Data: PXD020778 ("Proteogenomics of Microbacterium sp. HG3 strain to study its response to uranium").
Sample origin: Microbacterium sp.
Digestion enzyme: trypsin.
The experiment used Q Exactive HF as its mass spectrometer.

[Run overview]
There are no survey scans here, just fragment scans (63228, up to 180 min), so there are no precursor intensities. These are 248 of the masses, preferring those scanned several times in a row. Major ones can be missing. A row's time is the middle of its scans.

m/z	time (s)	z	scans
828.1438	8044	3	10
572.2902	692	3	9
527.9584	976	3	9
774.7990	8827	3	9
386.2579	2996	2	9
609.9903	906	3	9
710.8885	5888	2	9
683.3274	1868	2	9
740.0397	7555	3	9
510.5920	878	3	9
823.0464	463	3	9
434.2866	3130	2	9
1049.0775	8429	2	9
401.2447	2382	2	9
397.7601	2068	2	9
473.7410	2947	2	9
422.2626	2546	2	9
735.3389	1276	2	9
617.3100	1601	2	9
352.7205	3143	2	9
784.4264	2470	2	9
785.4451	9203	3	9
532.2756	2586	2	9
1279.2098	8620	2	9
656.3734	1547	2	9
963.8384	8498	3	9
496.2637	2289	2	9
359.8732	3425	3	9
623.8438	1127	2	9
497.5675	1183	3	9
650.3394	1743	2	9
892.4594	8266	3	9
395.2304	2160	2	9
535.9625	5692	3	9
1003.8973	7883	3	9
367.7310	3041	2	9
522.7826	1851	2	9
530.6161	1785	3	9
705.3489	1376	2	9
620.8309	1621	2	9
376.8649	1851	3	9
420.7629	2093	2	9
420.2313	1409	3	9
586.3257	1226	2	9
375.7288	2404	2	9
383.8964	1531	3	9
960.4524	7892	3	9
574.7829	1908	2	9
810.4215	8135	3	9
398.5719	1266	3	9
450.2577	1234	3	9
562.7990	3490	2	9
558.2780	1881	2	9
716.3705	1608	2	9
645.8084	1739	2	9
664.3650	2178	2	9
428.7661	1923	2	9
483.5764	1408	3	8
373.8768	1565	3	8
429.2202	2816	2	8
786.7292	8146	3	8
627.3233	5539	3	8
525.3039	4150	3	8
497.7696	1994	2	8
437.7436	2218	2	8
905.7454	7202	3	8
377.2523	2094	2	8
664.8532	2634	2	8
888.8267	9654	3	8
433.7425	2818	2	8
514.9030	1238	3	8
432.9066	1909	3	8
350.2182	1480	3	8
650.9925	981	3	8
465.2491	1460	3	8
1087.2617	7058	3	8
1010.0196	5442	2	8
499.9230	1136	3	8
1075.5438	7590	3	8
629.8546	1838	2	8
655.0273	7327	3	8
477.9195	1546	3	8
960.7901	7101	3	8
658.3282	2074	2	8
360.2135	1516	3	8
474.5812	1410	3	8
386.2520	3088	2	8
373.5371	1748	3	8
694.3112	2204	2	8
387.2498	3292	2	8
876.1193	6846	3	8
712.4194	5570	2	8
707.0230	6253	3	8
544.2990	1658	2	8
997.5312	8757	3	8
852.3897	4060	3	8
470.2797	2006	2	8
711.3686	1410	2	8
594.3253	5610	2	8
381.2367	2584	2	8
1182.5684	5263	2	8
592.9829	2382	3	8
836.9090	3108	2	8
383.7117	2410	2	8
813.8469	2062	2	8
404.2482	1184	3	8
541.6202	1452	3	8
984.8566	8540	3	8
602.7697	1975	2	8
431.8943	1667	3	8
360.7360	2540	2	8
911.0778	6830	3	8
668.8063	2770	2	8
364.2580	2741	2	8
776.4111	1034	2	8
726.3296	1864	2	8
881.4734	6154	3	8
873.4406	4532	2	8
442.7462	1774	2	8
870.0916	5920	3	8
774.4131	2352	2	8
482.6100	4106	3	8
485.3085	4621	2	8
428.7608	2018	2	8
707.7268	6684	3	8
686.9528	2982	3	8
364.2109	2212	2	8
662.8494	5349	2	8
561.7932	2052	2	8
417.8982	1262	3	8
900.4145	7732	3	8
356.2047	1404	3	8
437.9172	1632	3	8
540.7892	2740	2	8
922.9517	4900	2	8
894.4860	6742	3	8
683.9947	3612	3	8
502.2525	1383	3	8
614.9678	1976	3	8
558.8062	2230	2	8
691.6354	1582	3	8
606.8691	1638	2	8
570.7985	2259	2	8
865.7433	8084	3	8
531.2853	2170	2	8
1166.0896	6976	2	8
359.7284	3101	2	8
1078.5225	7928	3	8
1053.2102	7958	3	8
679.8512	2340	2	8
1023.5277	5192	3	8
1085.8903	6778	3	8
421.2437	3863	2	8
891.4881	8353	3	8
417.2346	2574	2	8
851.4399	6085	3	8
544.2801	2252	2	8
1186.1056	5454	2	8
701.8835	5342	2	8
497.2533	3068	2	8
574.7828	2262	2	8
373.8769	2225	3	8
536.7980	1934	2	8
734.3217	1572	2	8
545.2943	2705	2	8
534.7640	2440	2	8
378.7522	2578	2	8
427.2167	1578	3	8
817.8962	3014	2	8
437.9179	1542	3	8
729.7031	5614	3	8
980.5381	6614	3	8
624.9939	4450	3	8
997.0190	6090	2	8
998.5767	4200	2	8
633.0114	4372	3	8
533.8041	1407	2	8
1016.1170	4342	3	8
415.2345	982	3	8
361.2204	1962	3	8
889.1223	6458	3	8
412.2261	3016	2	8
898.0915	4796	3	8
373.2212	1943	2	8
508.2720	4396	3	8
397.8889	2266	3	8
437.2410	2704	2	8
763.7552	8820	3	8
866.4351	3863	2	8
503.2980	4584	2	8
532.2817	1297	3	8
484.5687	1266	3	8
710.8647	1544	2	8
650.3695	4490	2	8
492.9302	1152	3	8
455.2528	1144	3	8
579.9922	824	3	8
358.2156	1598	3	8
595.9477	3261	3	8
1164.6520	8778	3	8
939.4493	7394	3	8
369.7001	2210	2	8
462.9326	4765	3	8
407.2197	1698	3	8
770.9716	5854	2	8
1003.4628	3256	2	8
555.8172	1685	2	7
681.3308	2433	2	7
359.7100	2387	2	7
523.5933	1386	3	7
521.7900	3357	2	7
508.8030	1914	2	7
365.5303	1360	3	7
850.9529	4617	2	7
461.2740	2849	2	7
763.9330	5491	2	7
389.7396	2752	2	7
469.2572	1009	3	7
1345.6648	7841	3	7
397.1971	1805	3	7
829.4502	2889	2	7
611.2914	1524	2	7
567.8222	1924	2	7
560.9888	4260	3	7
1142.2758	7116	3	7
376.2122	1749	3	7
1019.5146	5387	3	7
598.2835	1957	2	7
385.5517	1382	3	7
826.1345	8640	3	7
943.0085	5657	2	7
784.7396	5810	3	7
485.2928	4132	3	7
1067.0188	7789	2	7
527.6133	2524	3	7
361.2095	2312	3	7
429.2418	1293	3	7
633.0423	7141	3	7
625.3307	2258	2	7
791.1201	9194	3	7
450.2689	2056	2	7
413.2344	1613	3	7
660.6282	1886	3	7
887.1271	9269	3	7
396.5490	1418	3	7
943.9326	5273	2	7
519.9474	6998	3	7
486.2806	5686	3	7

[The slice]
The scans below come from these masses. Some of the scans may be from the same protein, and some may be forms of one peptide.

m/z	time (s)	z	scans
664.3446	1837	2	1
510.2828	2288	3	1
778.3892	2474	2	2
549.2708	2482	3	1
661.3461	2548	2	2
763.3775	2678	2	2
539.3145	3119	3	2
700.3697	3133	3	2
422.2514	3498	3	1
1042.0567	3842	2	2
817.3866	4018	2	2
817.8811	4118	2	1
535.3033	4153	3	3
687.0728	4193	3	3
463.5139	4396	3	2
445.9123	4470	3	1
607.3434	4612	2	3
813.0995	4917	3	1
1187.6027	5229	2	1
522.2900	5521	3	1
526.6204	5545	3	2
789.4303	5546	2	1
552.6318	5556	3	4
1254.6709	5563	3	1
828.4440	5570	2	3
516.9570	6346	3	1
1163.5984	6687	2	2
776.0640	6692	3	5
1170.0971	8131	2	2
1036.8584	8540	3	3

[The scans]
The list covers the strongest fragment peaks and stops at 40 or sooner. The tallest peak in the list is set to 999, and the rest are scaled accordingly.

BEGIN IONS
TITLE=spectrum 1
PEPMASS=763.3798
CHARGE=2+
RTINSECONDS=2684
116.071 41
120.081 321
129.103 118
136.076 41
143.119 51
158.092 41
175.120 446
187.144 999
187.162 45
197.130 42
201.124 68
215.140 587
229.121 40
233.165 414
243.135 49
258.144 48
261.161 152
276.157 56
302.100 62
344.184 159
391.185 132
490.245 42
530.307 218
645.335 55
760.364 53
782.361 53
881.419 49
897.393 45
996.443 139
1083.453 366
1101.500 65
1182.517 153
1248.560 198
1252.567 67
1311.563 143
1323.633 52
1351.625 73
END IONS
Candidate sequences: {"FIFDSRDDNAAVR": "good"}
What each peak is: 175.120 (y1), 530.307 (y5), 645.335 (y6), 760.364 (y7), 261.161 (b2), 881.419 (b7), 996.443 (b8), 1252.567 (b11), 1351.625 (b12), 158.092 (y1-NH3), 1101.500 (y10-NH3), 1248.560 (y11-NH3), 233.165 (a2), 1323.633 (a12), 120.081 (Imm-F)
Apparently also in the isolation window: TLEVGEDYEVDEK, 2+, precursor 763.34. Ions: 215.140 (b2), 276.157 (y2), 344.184 (b3), 391.185 (y3), 782.361 (y6), 897.393 (y7), 1083.453 (y9), 1182.517 (y10), 1311.563 (y11)

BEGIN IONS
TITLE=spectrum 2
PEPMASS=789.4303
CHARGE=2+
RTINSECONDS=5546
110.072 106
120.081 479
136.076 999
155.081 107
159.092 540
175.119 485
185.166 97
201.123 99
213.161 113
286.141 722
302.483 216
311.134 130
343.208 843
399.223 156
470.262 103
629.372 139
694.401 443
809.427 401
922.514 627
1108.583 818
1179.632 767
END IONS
Candidate sequences: {"ADVLAWLDTHIPAR": "good"}
What each peak is: 175.119 (y1), 343.208 (y3), 694.401 (y6), 809.427 (y7), 922.514 (y8), 1108.583 (y9), 1179.632 (y10), 286.141 (b3), 399.223 (b4), 470.262 (b5), 185.166 (int VL-CO), 213.161 (int VL), 110.072 (Imm-H), 159.092 (Imm-W)

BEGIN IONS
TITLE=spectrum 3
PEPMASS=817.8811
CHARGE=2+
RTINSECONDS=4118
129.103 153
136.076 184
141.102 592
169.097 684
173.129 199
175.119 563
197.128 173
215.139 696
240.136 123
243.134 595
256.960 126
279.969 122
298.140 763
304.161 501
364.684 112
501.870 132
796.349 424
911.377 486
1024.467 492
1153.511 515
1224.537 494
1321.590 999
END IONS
Candidate sequences: {"ELAPAELDTFEDQ(+0.98)R": "firm"}
What each peak is: 175.119 (y1), 304.161 (y2), 796.349 (y6), 911.377 (y7), 1024.467 (y8), 1153.511 (y9), 1224.537 (y10), 1321.590 (y11), 243.134 (b2), 215.139 (a2), 141.102 (int AP-CO), 169.097 (int AP), 240.136 (int APA), 298.140 (int PAE)

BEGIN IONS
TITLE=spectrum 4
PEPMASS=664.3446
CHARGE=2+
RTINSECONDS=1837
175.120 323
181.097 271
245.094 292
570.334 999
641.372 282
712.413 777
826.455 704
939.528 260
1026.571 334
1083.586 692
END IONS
Candidate sequences: {"M(+15.99)PGSLNAAPLNAR": "firm"}
What each peak is: 175.120 (y1), 570.334 (y5), 641.372 (y6), 712.413 (y7), 826.455 (y8), 939.528 (y9), 1026.571 (y10), 1083.586 (y11), 245.094 (b2), 181.097 (b2-CH4SO)

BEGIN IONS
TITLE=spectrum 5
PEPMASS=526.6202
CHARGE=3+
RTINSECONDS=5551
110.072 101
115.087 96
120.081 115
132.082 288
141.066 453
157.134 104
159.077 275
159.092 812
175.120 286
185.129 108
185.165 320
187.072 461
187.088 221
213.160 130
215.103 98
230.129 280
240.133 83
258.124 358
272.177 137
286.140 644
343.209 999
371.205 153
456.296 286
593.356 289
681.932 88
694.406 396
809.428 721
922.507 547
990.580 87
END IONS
The same neutral mass as scan 2, in a different charge state and at about the same time. The peaks in common include scan 2's b3, y1, y3, y6, y7 and y8.
Candidate sequences: {"ADVLAWLDTHIPAR": "firm"}
What each peak is: 175.120 (y1), 343.209 (y3), 456.296 (y4), 593.356 (y5), 694.406 (y6), 809.428 (y7), 922.507 (y8), 187.072 (b2), 286.140 (b3), 159.077 (a2), 157.134 (int LA-CO), 185.129 (int LA), 185.165 (int VL-CO), 213.160 (int VL), 215.103 (int DV), 230.129 (int AW-CO), 258.124 (int AW), 110.072 (Imm-H), 159.092 (Imm-W)

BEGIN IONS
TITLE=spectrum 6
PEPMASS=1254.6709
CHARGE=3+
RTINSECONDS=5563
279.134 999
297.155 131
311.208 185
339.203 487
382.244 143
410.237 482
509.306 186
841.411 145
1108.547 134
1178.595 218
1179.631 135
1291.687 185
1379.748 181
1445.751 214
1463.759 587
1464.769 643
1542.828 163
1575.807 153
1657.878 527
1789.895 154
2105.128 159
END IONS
Candidate sequences: {"MQTTAPVHAAVALTAPGAIAVMPIQTSAGGEKPITVYP isolated at M+2": "tentative"}
What each peak is: 279.134 (y2), 1657.878 (y16), 1178.595 (b12), 1291.687 (b13), 1463.759 (b15), 1445.751 (b15-H2O), 1542.828 (b16-H2O), 1575.807 (b33-H2O++), 297.155 (int APGA), 339.203 (int PIQ), 410.237 (int PGAIA), 509.306 (int PGAIAV), 1464.769 (b15 M+1)

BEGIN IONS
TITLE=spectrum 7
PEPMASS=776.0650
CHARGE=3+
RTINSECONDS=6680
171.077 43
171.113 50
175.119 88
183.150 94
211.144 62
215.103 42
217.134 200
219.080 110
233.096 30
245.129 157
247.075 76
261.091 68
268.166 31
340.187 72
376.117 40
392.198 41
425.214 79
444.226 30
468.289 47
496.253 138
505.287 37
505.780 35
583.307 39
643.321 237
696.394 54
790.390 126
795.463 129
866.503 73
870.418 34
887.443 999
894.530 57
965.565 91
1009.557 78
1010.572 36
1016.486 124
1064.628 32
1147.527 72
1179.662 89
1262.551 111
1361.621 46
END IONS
Candidate sequences: {"GLPLEKDLVVDMEPFFASYR": "firm"}
What each peak is: 175.119 (y1), 425.214 (y3), 496.253 (y4), 643.321 (y5), 790.390 (y6), 887.443 (y7), 444.226 (y7++), 1016.486 (y8), 1147.527 (y9), 1262.551 (y10), 1361.621 (y11), 171.113 (b2), 268.166 (b3), 866.503 (b8), 965.565 (b9), 1064.628 (b10), 1179.662 (b11), 870.418 (y7-NH3), 183.150 (int LP-CO), 211.144 (int LP), 215.103 (int VD), 217.134 (int PF-CO), 219.080 (int DM-CO), 233.096 (int ME-CO), 245.129 (int PF), 247.075 (int DM), 261.091 (int ME), 340.187 (int PLE), 376.117 (int DME), 392.198 (int PFF), 583.307 (int PLEKD), 696.394 (int PLEKDL)

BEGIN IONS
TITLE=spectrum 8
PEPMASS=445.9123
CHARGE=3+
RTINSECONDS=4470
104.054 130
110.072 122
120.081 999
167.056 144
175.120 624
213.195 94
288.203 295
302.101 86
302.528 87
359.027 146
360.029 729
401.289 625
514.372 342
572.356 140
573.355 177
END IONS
Candidate sequences: {"MTHFGTFLLLR": "good"}
What each peak is: 175.120 (y1), 288.203 (y2), 401.289 (y3), 514.372 (y4), 104.054 (Imm-M), 110.072 (Imm-H), 120.081 (Imm-F)

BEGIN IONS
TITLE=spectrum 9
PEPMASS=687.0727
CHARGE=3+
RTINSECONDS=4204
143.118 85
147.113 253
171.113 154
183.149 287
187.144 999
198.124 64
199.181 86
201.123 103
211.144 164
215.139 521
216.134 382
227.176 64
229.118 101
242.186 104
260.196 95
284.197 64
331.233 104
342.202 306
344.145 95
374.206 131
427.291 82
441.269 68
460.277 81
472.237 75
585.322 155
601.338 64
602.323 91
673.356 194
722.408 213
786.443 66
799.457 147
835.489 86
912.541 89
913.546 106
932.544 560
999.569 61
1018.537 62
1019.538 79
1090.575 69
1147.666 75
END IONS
Candidate sequences: {"TLIKDLDISKPIYVEAIK": "firm"}
What each peak is: 147.113 (y1), 260.196 (y2), 331.233 (y3), 460.277 (y4), 722.408 (y6), 835.489 (y7), 932.544 (y8), 1147.666 (y10), 215.139 (b2), 799.457 (b7), 912.541 (b8), 999.569 (b9), 242.186 (y2-H2O), 187.144 (a2), 183.149 (int PI-CO), 198.124 (int SK-H2O), 199.181 (int LI-CO), 201.123 (int IS), 211.144 (int PI), 216.134 (int SK), 227.176 (int LI), 229.118 (int DL), 342.202 (int LDI), 344.145 (int DLD), 374.206 (int PIY), 472.237 (int KDLD), 673.356 (int PIYVEA)

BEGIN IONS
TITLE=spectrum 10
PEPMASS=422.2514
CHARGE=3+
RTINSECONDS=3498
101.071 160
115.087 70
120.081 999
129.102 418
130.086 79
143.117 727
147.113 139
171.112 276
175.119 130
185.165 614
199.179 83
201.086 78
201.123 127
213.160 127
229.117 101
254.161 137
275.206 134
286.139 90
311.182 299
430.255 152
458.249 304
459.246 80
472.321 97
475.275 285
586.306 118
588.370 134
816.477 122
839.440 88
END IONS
Candidate sequences: no peptide assigned

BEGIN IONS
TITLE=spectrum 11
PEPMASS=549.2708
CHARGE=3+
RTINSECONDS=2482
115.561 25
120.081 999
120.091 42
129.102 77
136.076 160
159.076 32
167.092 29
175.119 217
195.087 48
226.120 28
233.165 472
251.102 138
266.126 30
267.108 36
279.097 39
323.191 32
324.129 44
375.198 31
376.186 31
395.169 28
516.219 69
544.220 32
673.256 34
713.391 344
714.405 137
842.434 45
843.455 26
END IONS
Candidate sequences: {"FIDYAGHEPQLAER": "good"}
What each peak is: 175.119 (y1), 375.198 (y3), 713.391 (y6), 842.434 (y7), 376.186 (b3), 233.165 (a2), 167.092 (int GH-CO), 195.087 (int GH), 226.120 (int PQ), 251.102 (int DY-CO), 266.126 (int AGH), 267.108 (int HE), 279.097 (int DY), 324.129 (int GHE), 395.169 (int AGHE), 120.081 (Imm-F), 136.076 (Imm-Y)

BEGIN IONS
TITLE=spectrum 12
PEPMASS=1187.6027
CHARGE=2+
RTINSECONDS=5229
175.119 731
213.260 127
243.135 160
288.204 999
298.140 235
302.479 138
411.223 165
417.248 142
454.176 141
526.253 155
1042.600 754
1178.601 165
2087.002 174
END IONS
Candidate sequences: {"ELAPAELDTFEDQRLVEELR isolated at M+1": "good"}
What each peak is: 175.119 (y1), 288.204 (y2), 417.248 (y3), 1042.600 (y8), 243.135 (b2), 411.223 (b4), 1178.601 (precursor-NH3++), 298.140 (int PAE), 526.253 (int PAELD)

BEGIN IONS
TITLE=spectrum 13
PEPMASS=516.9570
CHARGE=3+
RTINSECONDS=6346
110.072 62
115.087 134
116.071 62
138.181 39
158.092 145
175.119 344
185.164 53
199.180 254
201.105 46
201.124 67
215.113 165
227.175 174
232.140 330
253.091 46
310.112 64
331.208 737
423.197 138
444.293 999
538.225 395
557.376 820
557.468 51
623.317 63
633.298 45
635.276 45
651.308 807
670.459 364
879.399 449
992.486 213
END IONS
Candidate sequences: {"DLGHDIPMLLLVGR": "firm"}
What each peak is: 175.119 (y1), 232.140 (y2), 331.208 (y3), 444.293 (y4), 557.376 (y5), 670.459 (y6), 423.197 (b4), 538.225 (b5), 651.308 (b6), 879.399 (b8), 992.486 (b9), 158.092 (y1-NH3), 215.113 (y2-NH3), 633.298 (b6-H2O), 201.124 (a2), 623.317 (a6), 199.180 (int LL-CO), 227.175 (int LL), 253.091 (int HD), 310.112 (int GHD), 110.072 (Imm-H)

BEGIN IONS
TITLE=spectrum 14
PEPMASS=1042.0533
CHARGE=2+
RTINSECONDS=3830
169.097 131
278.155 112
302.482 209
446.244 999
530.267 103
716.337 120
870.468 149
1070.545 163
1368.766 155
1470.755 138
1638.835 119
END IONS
Candidate sequences: {"SVAYHGTPQGALAITGIPAMK": "tentative"}
What each peak is: 278.155 (y2), 446.244 (y4), 716.337 (b7), 169.097 (b2-H2O)

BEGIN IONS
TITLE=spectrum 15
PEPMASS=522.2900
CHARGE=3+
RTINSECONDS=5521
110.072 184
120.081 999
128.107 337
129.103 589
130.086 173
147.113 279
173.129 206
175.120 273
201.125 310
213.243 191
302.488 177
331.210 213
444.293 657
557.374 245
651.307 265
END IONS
Compared with scan 13, the neutral mass is about 16.00 Da heavier. The peaks in common include scan 13's b6, y1, y3, y4 and y5.
Candidate sequences: {"DLGHDIPM(+15.99)LLLVGR": "good"}
What each peak is: 175.120 (y1), 331.210 (y3), 444.293 (y4), 557.374 (y5), 651.307 (b6), 201.125 (a2), 110.072 (Imm-H)

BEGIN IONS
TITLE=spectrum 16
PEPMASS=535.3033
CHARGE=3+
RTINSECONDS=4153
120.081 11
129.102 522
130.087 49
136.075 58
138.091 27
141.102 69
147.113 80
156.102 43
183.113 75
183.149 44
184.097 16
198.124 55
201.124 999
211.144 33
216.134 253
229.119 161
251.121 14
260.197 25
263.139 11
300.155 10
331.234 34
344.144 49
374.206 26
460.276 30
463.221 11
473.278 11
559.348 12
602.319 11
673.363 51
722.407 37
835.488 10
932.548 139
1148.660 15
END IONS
Against scan 9, the neutral mass is about 455.31 Da lighter. Recurring here: scan 9's y1, y2, y3, y4, y6, y7 and y8. Moved by the same mass: that scan's b7 to 344.144 (b3 here).
Candidate sequences: {"DLDISKPIYVEAIK": "firm"}
What each peak is: 147.113 (y1), 260.197 (y2), 331.234 (y3), 460.276 (y4), 559.348 (y5), 722.407 (y6), 835.488 (y7), 932.548 (y8), 229.119 (b2), 344.144 (b3), 129.102 (y1-H2O), 130.087 (y1-NH3), 201.124 (a2), 183.149 (int PI-CO), 198.124 (int SK-H2O), 211.144 (int PI), 216.134 (int SK), 263.139 (int YV), 300.155 (int VEA), 374.206 (int PIY), 463.221 (int YVEA), 473.278 (int PIYV), 602.319 (int PIYVE), 136.075 (Imm-Y)

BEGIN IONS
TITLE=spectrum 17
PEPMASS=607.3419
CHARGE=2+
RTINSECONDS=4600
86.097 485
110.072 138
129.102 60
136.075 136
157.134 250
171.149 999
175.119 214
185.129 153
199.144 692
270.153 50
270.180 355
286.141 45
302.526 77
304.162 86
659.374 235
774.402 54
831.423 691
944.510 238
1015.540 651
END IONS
Candidate sequences: {"VVAIGDLLEER": "firm"}
What each peak is: 175.119 (y1), 304.162 (y2), 659.374 (y5), 774.402 (y6), 831.423 (y7), 944.510 (y8), 1015.540 (y9), 199.144 (b2), 270.180 (b3), 171.149 (a2), 157.134 (int AI-CO), 185.129 (int AI), 286.141 (int IGD), 86.097 (Imm-L/I)

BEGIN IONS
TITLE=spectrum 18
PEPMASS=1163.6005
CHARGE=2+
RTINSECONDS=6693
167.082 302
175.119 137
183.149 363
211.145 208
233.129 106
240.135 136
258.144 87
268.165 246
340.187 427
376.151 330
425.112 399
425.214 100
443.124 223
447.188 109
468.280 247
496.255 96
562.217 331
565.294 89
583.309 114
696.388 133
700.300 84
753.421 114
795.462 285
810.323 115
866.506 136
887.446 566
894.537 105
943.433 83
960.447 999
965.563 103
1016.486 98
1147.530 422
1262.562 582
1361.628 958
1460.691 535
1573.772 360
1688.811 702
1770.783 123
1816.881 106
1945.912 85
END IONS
Same neutral mass as scan 7, at another charge and at about the same time. Shared peaks include that scan's y1, y3, y4, y7, y8, y9, y10 and y11.
Candidate sequences: {"GLPLEKDLVVDMEPFFASYR": "good"}
What each peak is: 175.119 (y1), 425.214 (y3), 496.255 (y4), 887.446 (y7), 1016.486 (y8), 1147.530 (y9), 1262.562 (y10), 1361.628 (y11), 1460.691 (y12), 1573.772 (y13), 1688.811 (y14), 1816.881 (y15), 1945.912 (y16), 268.165 (b3), 753.421 (b7), 866.506 (b8), 965.563 (b9), 183.149 (int LP-CO), 211.145 (int LP), 240.135 (int EK-H2O), 258.144 (int EK), 340.187 (int PLE), 468.280 (int PLEK), 583.309 (int PLEKD)

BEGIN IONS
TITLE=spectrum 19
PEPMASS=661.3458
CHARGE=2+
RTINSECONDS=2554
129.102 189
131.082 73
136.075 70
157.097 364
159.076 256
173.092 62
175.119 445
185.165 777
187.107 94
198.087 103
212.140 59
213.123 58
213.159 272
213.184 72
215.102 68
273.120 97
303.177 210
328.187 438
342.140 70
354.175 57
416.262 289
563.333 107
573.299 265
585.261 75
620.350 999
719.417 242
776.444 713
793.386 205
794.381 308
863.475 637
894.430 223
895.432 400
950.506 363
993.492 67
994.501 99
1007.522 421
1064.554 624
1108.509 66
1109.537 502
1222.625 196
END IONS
Candidate sequences: {"VGTGGSSGVGFLQR": "firm"}
What each peak is: 175.119 (y1), 303.177 (y2), 416.262 (y3), 563.333 (y4), 620.350 (y5), 719.417 (y6), 776.444 (y7), 863.475 (y8), 950.506 (y9), 1007.522 (y10), 1064.554 (y11), 1222.625 (y13), 157.097 (b2), 354.175 (b5-H2O), 585.261 (b8-H2O), 129.102 (a2), 131.082 (int GT-CO), 159.076 (int GT), 273.120 (int GTGG)
Apparently also in the isolation window: VIDVTGYPETAR, 2+, precursor 660.84. Ions: 213.159 (b2), 328.187 (b3), 573.299 (y5), 793.386 (y7), 894.430 (y8)

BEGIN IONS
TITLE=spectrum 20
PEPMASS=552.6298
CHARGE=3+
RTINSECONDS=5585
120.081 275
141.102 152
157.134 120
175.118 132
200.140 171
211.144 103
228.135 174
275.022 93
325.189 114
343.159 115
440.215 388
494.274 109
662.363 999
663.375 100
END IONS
Candidate sequences: {"NLDVPLNDIPAAFTR": "good"}
What each peak is: 175.118 (y1), 494.274 (y4), 662.363 (y6), 228.135 (b2), 343.159 (b3), 200.140 (a2), 211.144 (int PL), 325.189 (int PLN), 440.215 (int PLND), 120.081 (Imm-F)

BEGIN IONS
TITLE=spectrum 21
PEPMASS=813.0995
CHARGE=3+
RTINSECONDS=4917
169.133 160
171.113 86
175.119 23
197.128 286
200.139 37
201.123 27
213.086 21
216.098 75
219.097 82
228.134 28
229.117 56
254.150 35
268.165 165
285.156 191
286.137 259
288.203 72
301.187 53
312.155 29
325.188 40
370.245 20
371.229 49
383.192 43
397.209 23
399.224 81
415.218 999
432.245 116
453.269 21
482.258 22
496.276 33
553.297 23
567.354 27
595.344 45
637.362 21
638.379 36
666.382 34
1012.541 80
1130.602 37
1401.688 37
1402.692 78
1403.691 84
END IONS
Candidate sequences: {"AEPNRFLVVDAAAAPDAIAEQIR": "tentative", "GM(+15.99)KLHLDGARLSNAAAALDMPLR": "speculative"}
What each peak is (best match): 175.119 (y1), 288.203 (y2), 1012.541 (y9)

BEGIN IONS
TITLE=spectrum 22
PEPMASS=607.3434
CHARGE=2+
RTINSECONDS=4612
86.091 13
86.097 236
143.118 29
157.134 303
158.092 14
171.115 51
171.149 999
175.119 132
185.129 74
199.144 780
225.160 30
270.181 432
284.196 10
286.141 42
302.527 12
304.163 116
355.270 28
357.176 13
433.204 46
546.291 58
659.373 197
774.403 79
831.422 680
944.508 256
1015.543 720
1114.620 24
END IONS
The same precursor as scan 17 and at about the same time. Shared peaks include that scan's b3, y1, y2, y5, y6, y7, y8 and y9.
Candidate sequences: {"VVAIGDLLEER": "firm"}
What each peak is: 175.119 (y1), 304.163 (y2), 433.204 (y3), 546.291 (y4), 659.373 (y5), 774.403 (y6), 831.422 (y7), 944.508 (y8), 1015.543 (y9), 1114.620 (y10), 199.144 (b2), 270.181 (b3), 158.092 (y1-NH3), 171.149 (a2), 143.118 (int VA-CO), 157.134 (int AI-CO), 171.115 (int VA), 185.129 (int AI), 284.196 (int VAI), 286.141 (int IGD), 357.176 (int AIGD), 86.097 (Imm-L/I)

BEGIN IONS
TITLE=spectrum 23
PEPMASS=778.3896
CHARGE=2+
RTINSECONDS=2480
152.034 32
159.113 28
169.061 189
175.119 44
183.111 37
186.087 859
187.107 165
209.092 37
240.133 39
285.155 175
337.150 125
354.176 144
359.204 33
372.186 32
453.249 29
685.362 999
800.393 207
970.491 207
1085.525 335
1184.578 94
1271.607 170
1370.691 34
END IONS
Candidate sequences: {"GQVSVDGIDPGTASPR": "firm"}
What each peak is: 175.119 (y1), 359.204 (y3), 685.362 (y7), 800.393 (y8), 970.491 (y10), 1085.525 (y11), 1184.578 (y12), 1271.607 (y13), 1370.691 (y14), 186.087 (b2), 285.155 (b3), 372.186 (b4), 169.061 (b2-NH3), 354.176 (b4-H2O), 453.249 (b5-H2O), 159.113 (int VS-CO), 187.107 (int VS)

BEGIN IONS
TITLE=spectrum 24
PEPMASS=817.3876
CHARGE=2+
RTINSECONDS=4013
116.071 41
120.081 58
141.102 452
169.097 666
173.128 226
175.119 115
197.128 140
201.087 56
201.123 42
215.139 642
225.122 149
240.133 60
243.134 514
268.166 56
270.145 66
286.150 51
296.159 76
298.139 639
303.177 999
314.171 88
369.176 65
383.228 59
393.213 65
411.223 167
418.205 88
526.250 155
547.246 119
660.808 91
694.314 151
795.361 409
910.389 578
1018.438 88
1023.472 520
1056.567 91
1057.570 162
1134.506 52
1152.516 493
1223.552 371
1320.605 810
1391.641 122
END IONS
Compared with scan 3, this peptide measures about 0.99 Da lighter. The peaks in common include that scan's b2 and y1. Moved by the same mass: that scan's y2 to 303.177, y6 to 795.361, y7 to 910.389, y8 to 1023.472, y9 to 1152.516.
Candidate sequences: {"ELAPAELDTFEDQR": "firm"}
What each peak is: 175.119 (y1), 303.177 (y2), 418.205 (y3), 547.246 (y4), 694.314 (y5), 795.361 (y6), 910.389 (y7), 1023.472 (y8), 1152.516 (y9), 1223.552 (y10), 1320.605 (y11), 660.808 (y11++), 1391.641 (y12), 243.134 (b2), 314.171 (b3), 411.223 (b4), 286.150 (y2-NH3), 1134.506 (y9-H2O), 225.122 (b2-H2O), 296.159 (b3-H2O), 393.213 (b4-H2O), 215.139 (a2), 383.228 (a4), 141.102 (int AP-CO), 169.097 (int AP), 201.087 (int AE), 240.133 (int APA), 298.139 (int PAE), 369.176 (int APAE), 526.250 (int PAELD), 120.081 (Imm-F)

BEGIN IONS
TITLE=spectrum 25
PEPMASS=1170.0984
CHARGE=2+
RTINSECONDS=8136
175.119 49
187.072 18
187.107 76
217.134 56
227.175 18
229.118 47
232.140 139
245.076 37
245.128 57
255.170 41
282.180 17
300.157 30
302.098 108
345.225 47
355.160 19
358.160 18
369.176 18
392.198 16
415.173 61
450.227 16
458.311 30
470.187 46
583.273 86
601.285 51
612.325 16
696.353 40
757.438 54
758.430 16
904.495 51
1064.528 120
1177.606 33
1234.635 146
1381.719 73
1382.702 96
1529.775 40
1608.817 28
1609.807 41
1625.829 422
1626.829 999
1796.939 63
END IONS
Candidate sequences: {"SVLDEGLPFFGIC(+57.02)FGNQLLGR": "good"}
What each peak is: 175.119 (y1), 232.140 (y2), 345.225 (y3), 458.311 (y4), 757.438 (y7), 904.495 (y8), 1064.528 (y9), 1177.606 (y10), 1234.635 (y11), 1381.719 (y12), 1625.829 (y14), 187.107 (b2), 601.285 (b6), 1608.817 (y14-NH3), 282.180 (b3-H2O), 583.273 (b6-H2O), 696.353 (b7-H2O), 187.072 (int EG), 217.134 (int PF-CO), 227.175 (int LL), 229.118 (int LD), 245.076 (int DE), 245.128 (int PF), 300.157 (int EGL), 302.098 (int DEG), 358.160 (int LDE), 392.198 (int PFF), 1609.807 (y14-NH3 M+1)

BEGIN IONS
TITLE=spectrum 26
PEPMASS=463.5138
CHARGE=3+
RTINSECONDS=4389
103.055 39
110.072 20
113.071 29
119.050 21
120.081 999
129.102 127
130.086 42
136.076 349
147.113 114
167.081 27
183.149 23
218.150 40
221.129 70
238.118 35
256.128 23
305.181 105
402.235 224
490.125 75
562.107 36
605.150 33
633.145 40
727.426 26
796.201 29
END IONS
Candidate sequences: none found

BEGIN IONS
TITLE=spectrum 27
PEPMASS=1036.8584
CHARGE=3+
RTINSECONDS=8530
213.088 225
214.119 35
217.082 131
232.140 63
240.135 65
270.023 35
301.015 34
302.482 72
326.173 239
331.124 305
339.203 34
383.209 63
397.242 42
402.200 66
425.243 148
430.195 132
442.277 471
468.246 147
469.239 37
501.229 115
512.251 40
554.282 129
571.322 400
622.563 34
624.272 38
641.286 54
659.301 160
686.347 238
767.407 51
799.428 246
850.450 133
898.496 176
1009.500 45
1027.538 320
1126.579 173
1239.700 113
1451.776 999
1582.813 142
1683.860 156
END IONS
Candidate sequences: {"SENVAGTPAAVEWLTMPDLVEVLDEPLGR": "firm"}
What each peak is: 232.140 (y2), 442.277 (y4), 571.322 (y5), 686.347 (y6), 799.428 (y7), 898.496 (y8), 1027.538 (y9), 1239.700 (y11), 1451.776 (y13), 1582.813 (y14), 1683.860 (y15), 217.082 (b2), 331.124 (b3), 430.195 (b4), 501.229 (b5), 659.301 (b7), 641.286 (b7-H2O), 402.200 (a4), 213.088 (int PD), 214.119 (int NV), 240.135 (int PAA), 326.173 (int PDL), 339.203 (int PAAV), 425.243 (int PDLV), 468.246 (int PAAVE), 554.282 (int PDLVE)

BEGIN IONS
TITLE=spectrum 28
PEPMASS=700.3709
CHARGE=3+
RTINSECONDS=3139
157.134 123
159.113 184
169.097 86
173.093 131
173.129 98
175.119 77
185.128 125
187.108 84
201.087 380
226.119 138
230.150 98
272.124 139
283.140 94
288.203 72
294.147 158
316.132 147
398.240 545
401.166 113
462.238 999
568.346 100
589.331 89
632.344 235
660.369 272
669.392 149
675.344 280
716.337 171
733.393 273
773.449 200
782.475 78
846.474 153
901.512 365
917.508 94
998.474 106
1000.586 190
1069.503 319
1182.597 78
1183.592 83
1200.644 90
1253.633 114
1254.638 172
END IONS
Candidate sequences: {"SVAYHGTPQGALAITGIPAM(+15.99)K": "firm"}
What each peak is: 294.147 (y2), 462.238 (y4), 632.344 (y6), 733.393 (y7), 846.474 (y8), 917.508 (y9), 187.108 (b2), 716.337 (b7), 998.474 (b10), 1069.503 (b11), 1182.597 (b12), 1253.633 (b13), 398.240 (y4-CH4SO), 568.346 (y6-CH4SO), 669.392 (y7-CH4SO), 782.475 (y8-CH4SO), 169.097 (b2-H2O), 675.344 (b14-NH3++), 159.113 (a2), 230.150 (a3), 157.134 (int AL-CO), 185.128 (int AL), 226.119 (int PQ), 283.140 (int PQG), 316.132 (int PAM(+15.99)), 1183.592 (b12 M+1), 1254.638 (b13 M+1)

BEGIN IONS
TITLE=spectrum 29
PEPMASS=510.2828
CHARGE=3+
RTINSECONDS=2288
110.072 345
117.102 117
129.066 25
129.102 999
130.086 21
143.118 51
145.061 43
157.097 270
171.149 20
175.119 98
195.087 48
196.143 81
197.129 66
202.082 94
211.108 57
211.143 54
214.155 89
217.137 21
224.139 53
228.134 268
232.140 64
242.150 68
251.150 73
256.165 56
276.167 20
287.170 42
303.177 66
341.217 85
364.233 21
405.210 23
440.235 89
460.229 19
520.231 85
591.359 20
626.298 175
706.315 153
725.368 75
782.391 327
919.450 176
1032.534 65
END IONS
Candidate sequences: {"GVVQLLHGVGEHAGR": "firm"}
What each peak is: 175.119 (y1), 232.140 (y2), 303.177 (y3), 440.235 (y4), 626.298 (y6), 725.368 (y7), 782.391 (y8), 919.450 (y9), 460.229 (y9++), 1032.534 (y10), 157.097 (b2), 256.165 (b3), 129.102 (a2), 129.066 (int AG), 195.087 (int HG), 214.155 (int QL-CO), 228.134 (int VQ), 242.150 (int QL), 251.150 (int LH), 341.217 (int VQL), 364.233 (int LLH), 110.072 (Imm-H)

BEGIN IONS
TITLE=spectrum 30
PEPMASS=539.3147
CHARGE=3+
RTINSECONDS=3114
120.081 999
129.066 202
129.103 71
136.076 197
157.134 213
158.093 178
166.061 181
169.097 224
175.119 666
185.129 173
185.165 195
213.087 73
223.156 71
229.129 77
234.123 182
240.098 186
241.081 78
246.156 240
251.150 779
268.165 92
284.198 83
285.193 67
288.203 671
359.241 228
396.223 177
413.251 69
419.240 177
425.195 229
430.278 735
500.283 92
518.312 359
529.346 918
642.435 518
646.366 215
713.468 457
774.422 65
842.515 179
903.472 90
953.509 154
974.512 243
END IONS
Candidate sequences: {"LHPAVQQEALVALAR": "firm"}
What each peak is: 175.119 (y1), 246.156 (y2), 359.241 (y3), 430.278 (y4), 529.346 (y5), 642.435 (y6), 713.468 (y7), 842.515 (y8), 251.150 (b2), 419.240 (b4), 518.312 (b5), 646.366 (b6), 774.422 (b7), 903.472 (b8), 974.512 (b9), 158.093 (y1-NH3), 229.129 (y2-NH3), 413.251 (y4-NH3), 223.156 (a2), 157.134 (int AL-CO), 169.097 (int PA), 185.129 (int AL), 268.165 (int PAV), 284.198 (int ALV), 396.223 (int PAVQ)

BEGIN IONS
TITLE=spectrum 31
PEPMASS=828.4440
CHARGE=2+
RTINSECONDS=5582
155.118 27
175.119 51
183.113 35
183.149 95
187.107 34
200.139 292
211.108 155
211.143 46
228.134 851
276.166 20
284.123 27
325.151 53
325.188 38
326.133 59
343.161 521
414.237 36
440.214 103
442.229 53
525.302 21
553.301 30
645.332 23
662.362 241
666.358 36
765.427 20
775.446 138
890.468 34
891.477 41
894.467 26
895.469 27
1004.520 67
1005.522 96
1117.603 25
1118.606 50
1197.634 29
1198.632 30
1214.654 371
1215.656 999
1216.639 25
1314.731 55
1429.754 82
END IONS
The same neutral mass as scan 20, at another charge and at about the same time. Recurring here: that scan's b2, b3, y1 and y6.
Candidate sequences: {"NLDVPLNDIPAAFTR": "firm"}
What each peak is: 175.119 (y1), 276.166 (y2), 662.362 (y6), 775.446 (y7), 890.468 (y8), 1004.520 (y9), 1117.603 (y10), 1214.654 (y11), 228.134 (b2), 343.161 (b3), 442.229 (b4), 645.332 (y6-NH3), 1197.634 (y11-NH3), 211.108 (b2-NH3), 325.151 (b3-H2O), 326.133 (b3-NH3), 200.139 (a2), 414.237 (a4), 183.149 (int PL-CO), 211.143 (int PL), 325.188 (int PLN), 440.214 (int PLND), 553.301 (int PLNDI), 1198.632 (y11-NH3 M+1)

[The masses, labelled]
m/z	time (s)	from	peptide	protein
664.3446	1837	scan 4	M(+15.99)PGSLNAAPLNAR	Lysophospholipase (A0ACD4BC47)
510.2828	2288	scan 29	GVVQLLHGVGEHAGR	Lysophospholipase (A0ACD4BC47)
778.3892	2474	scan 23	GQVSVDGIDPGTASPR	-
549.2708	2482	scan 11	FIDYAGHEPQLAER	-
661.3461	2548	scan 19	VGTGGSSGVGFLQR	kynA
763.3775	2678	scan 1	FIFDSRDDNAAVR	Succinate dehydrogenase iron-sulfur subunit (A0ACD4B9V7)
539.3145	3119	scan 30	LHPAVQQEALVALAR	-
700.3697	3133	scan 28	SVAYHGTPQGALAITGIPAM(+15.99)K	-
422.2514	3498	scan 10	unknown	-
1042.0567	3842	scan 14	SVAYHGTPQGALAITGIPAMK (uncertain)	-
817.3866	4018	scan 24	ELAPAELDTFEDQR	rpmC
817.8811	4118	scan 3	ELAPAELDTFEDQ(+0.98)R	rpmC
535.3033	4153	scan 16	DLDISKPIYVEAIK	Succinate dehydrogenase iron-sulfur subunit (A0ACD4B9V7)
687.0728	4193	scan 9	TLIKDLDISKPIYVEAIK	Succinate dehydrogenase iron-sulfur subunit (A0ACD4B9V7)
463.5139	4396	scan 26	unknown	-
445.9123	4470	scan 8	MTHFGTFLLLR	-
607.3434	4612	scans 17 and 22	VVAIGDLLEER	-
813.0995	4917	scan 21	AEPNRFLVVDAAAAPDAIAEQIR (only a guess)	-
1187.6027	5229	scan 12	ELAPAELDTFEDQRLVEELR isolated at M+1	rpmC
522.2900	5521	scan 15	DLGHDIPM(+15.99)LLLVGR	Lysophospholipase (A0ACD4BC47)
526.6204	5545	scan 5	ADVLAWLDTHIPAR	a variant or close relative of Lysophospholipase (A0ACD4BC47)
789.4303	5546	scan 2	ADVLAWLDTHIPAR	a variant or close relative of Lysophospholipase (A0ACD4BC47)
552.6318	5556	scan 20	NLDVPLNDIPAAFTR	-
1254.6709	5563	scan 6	MQTTAPVHAAVALTAPGAIAVMPIQTSAGGEKPITVYP isolated at M+2 (uncertain)	-
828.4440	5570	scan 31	NLDVPLNDIPAAFTR	-
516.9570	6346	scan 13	DLGHDIPMLLLVGR	Lysophospholipase (A0ACD4BC47)
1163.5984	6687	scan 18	GLPLEKDLVVDMEPFFASYR	Succinate dehydrogenase iron-sulfur subunit (A0ACD4B9V7)
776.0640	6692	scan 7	GLPLEKDLVVDMEPFFASYR	Succinate dehydrogenase iron-sulfur subunit (A0ACD4B9V7)
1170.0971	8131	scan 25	SVLDEGLPFFGIC(+57.02)FGNQLLGR	-
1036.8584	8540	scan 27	SENVAGTPAAVEWLTMPDLVEVLDEPLGR	-

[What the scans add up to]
- Scans 1, 7, 9, 16 and 18: 4 peptides of Succinate dehydrogenase iron-sulfur subunit (NMQ05_06185, A0ACD4B9V7, Microbacterium maritypicum). These scans cover residues 96-133 and 198-210 of its 255 residues.
- Scans 2, 4, 5, 13, 15 and 29: 4 peptides of Lysophospholipase (NMQ05_15855, A0ACD4BC47, Microbacterium maritypicum) or of its close relatives.
- Scans 3, 12 and 24: 2 peptides of Large ribosomal subunit protein uL29 (rpmC, A0A4Y4B184, Microbacterium maritypicum). These scans cover residues 7-26 of its 105 residues.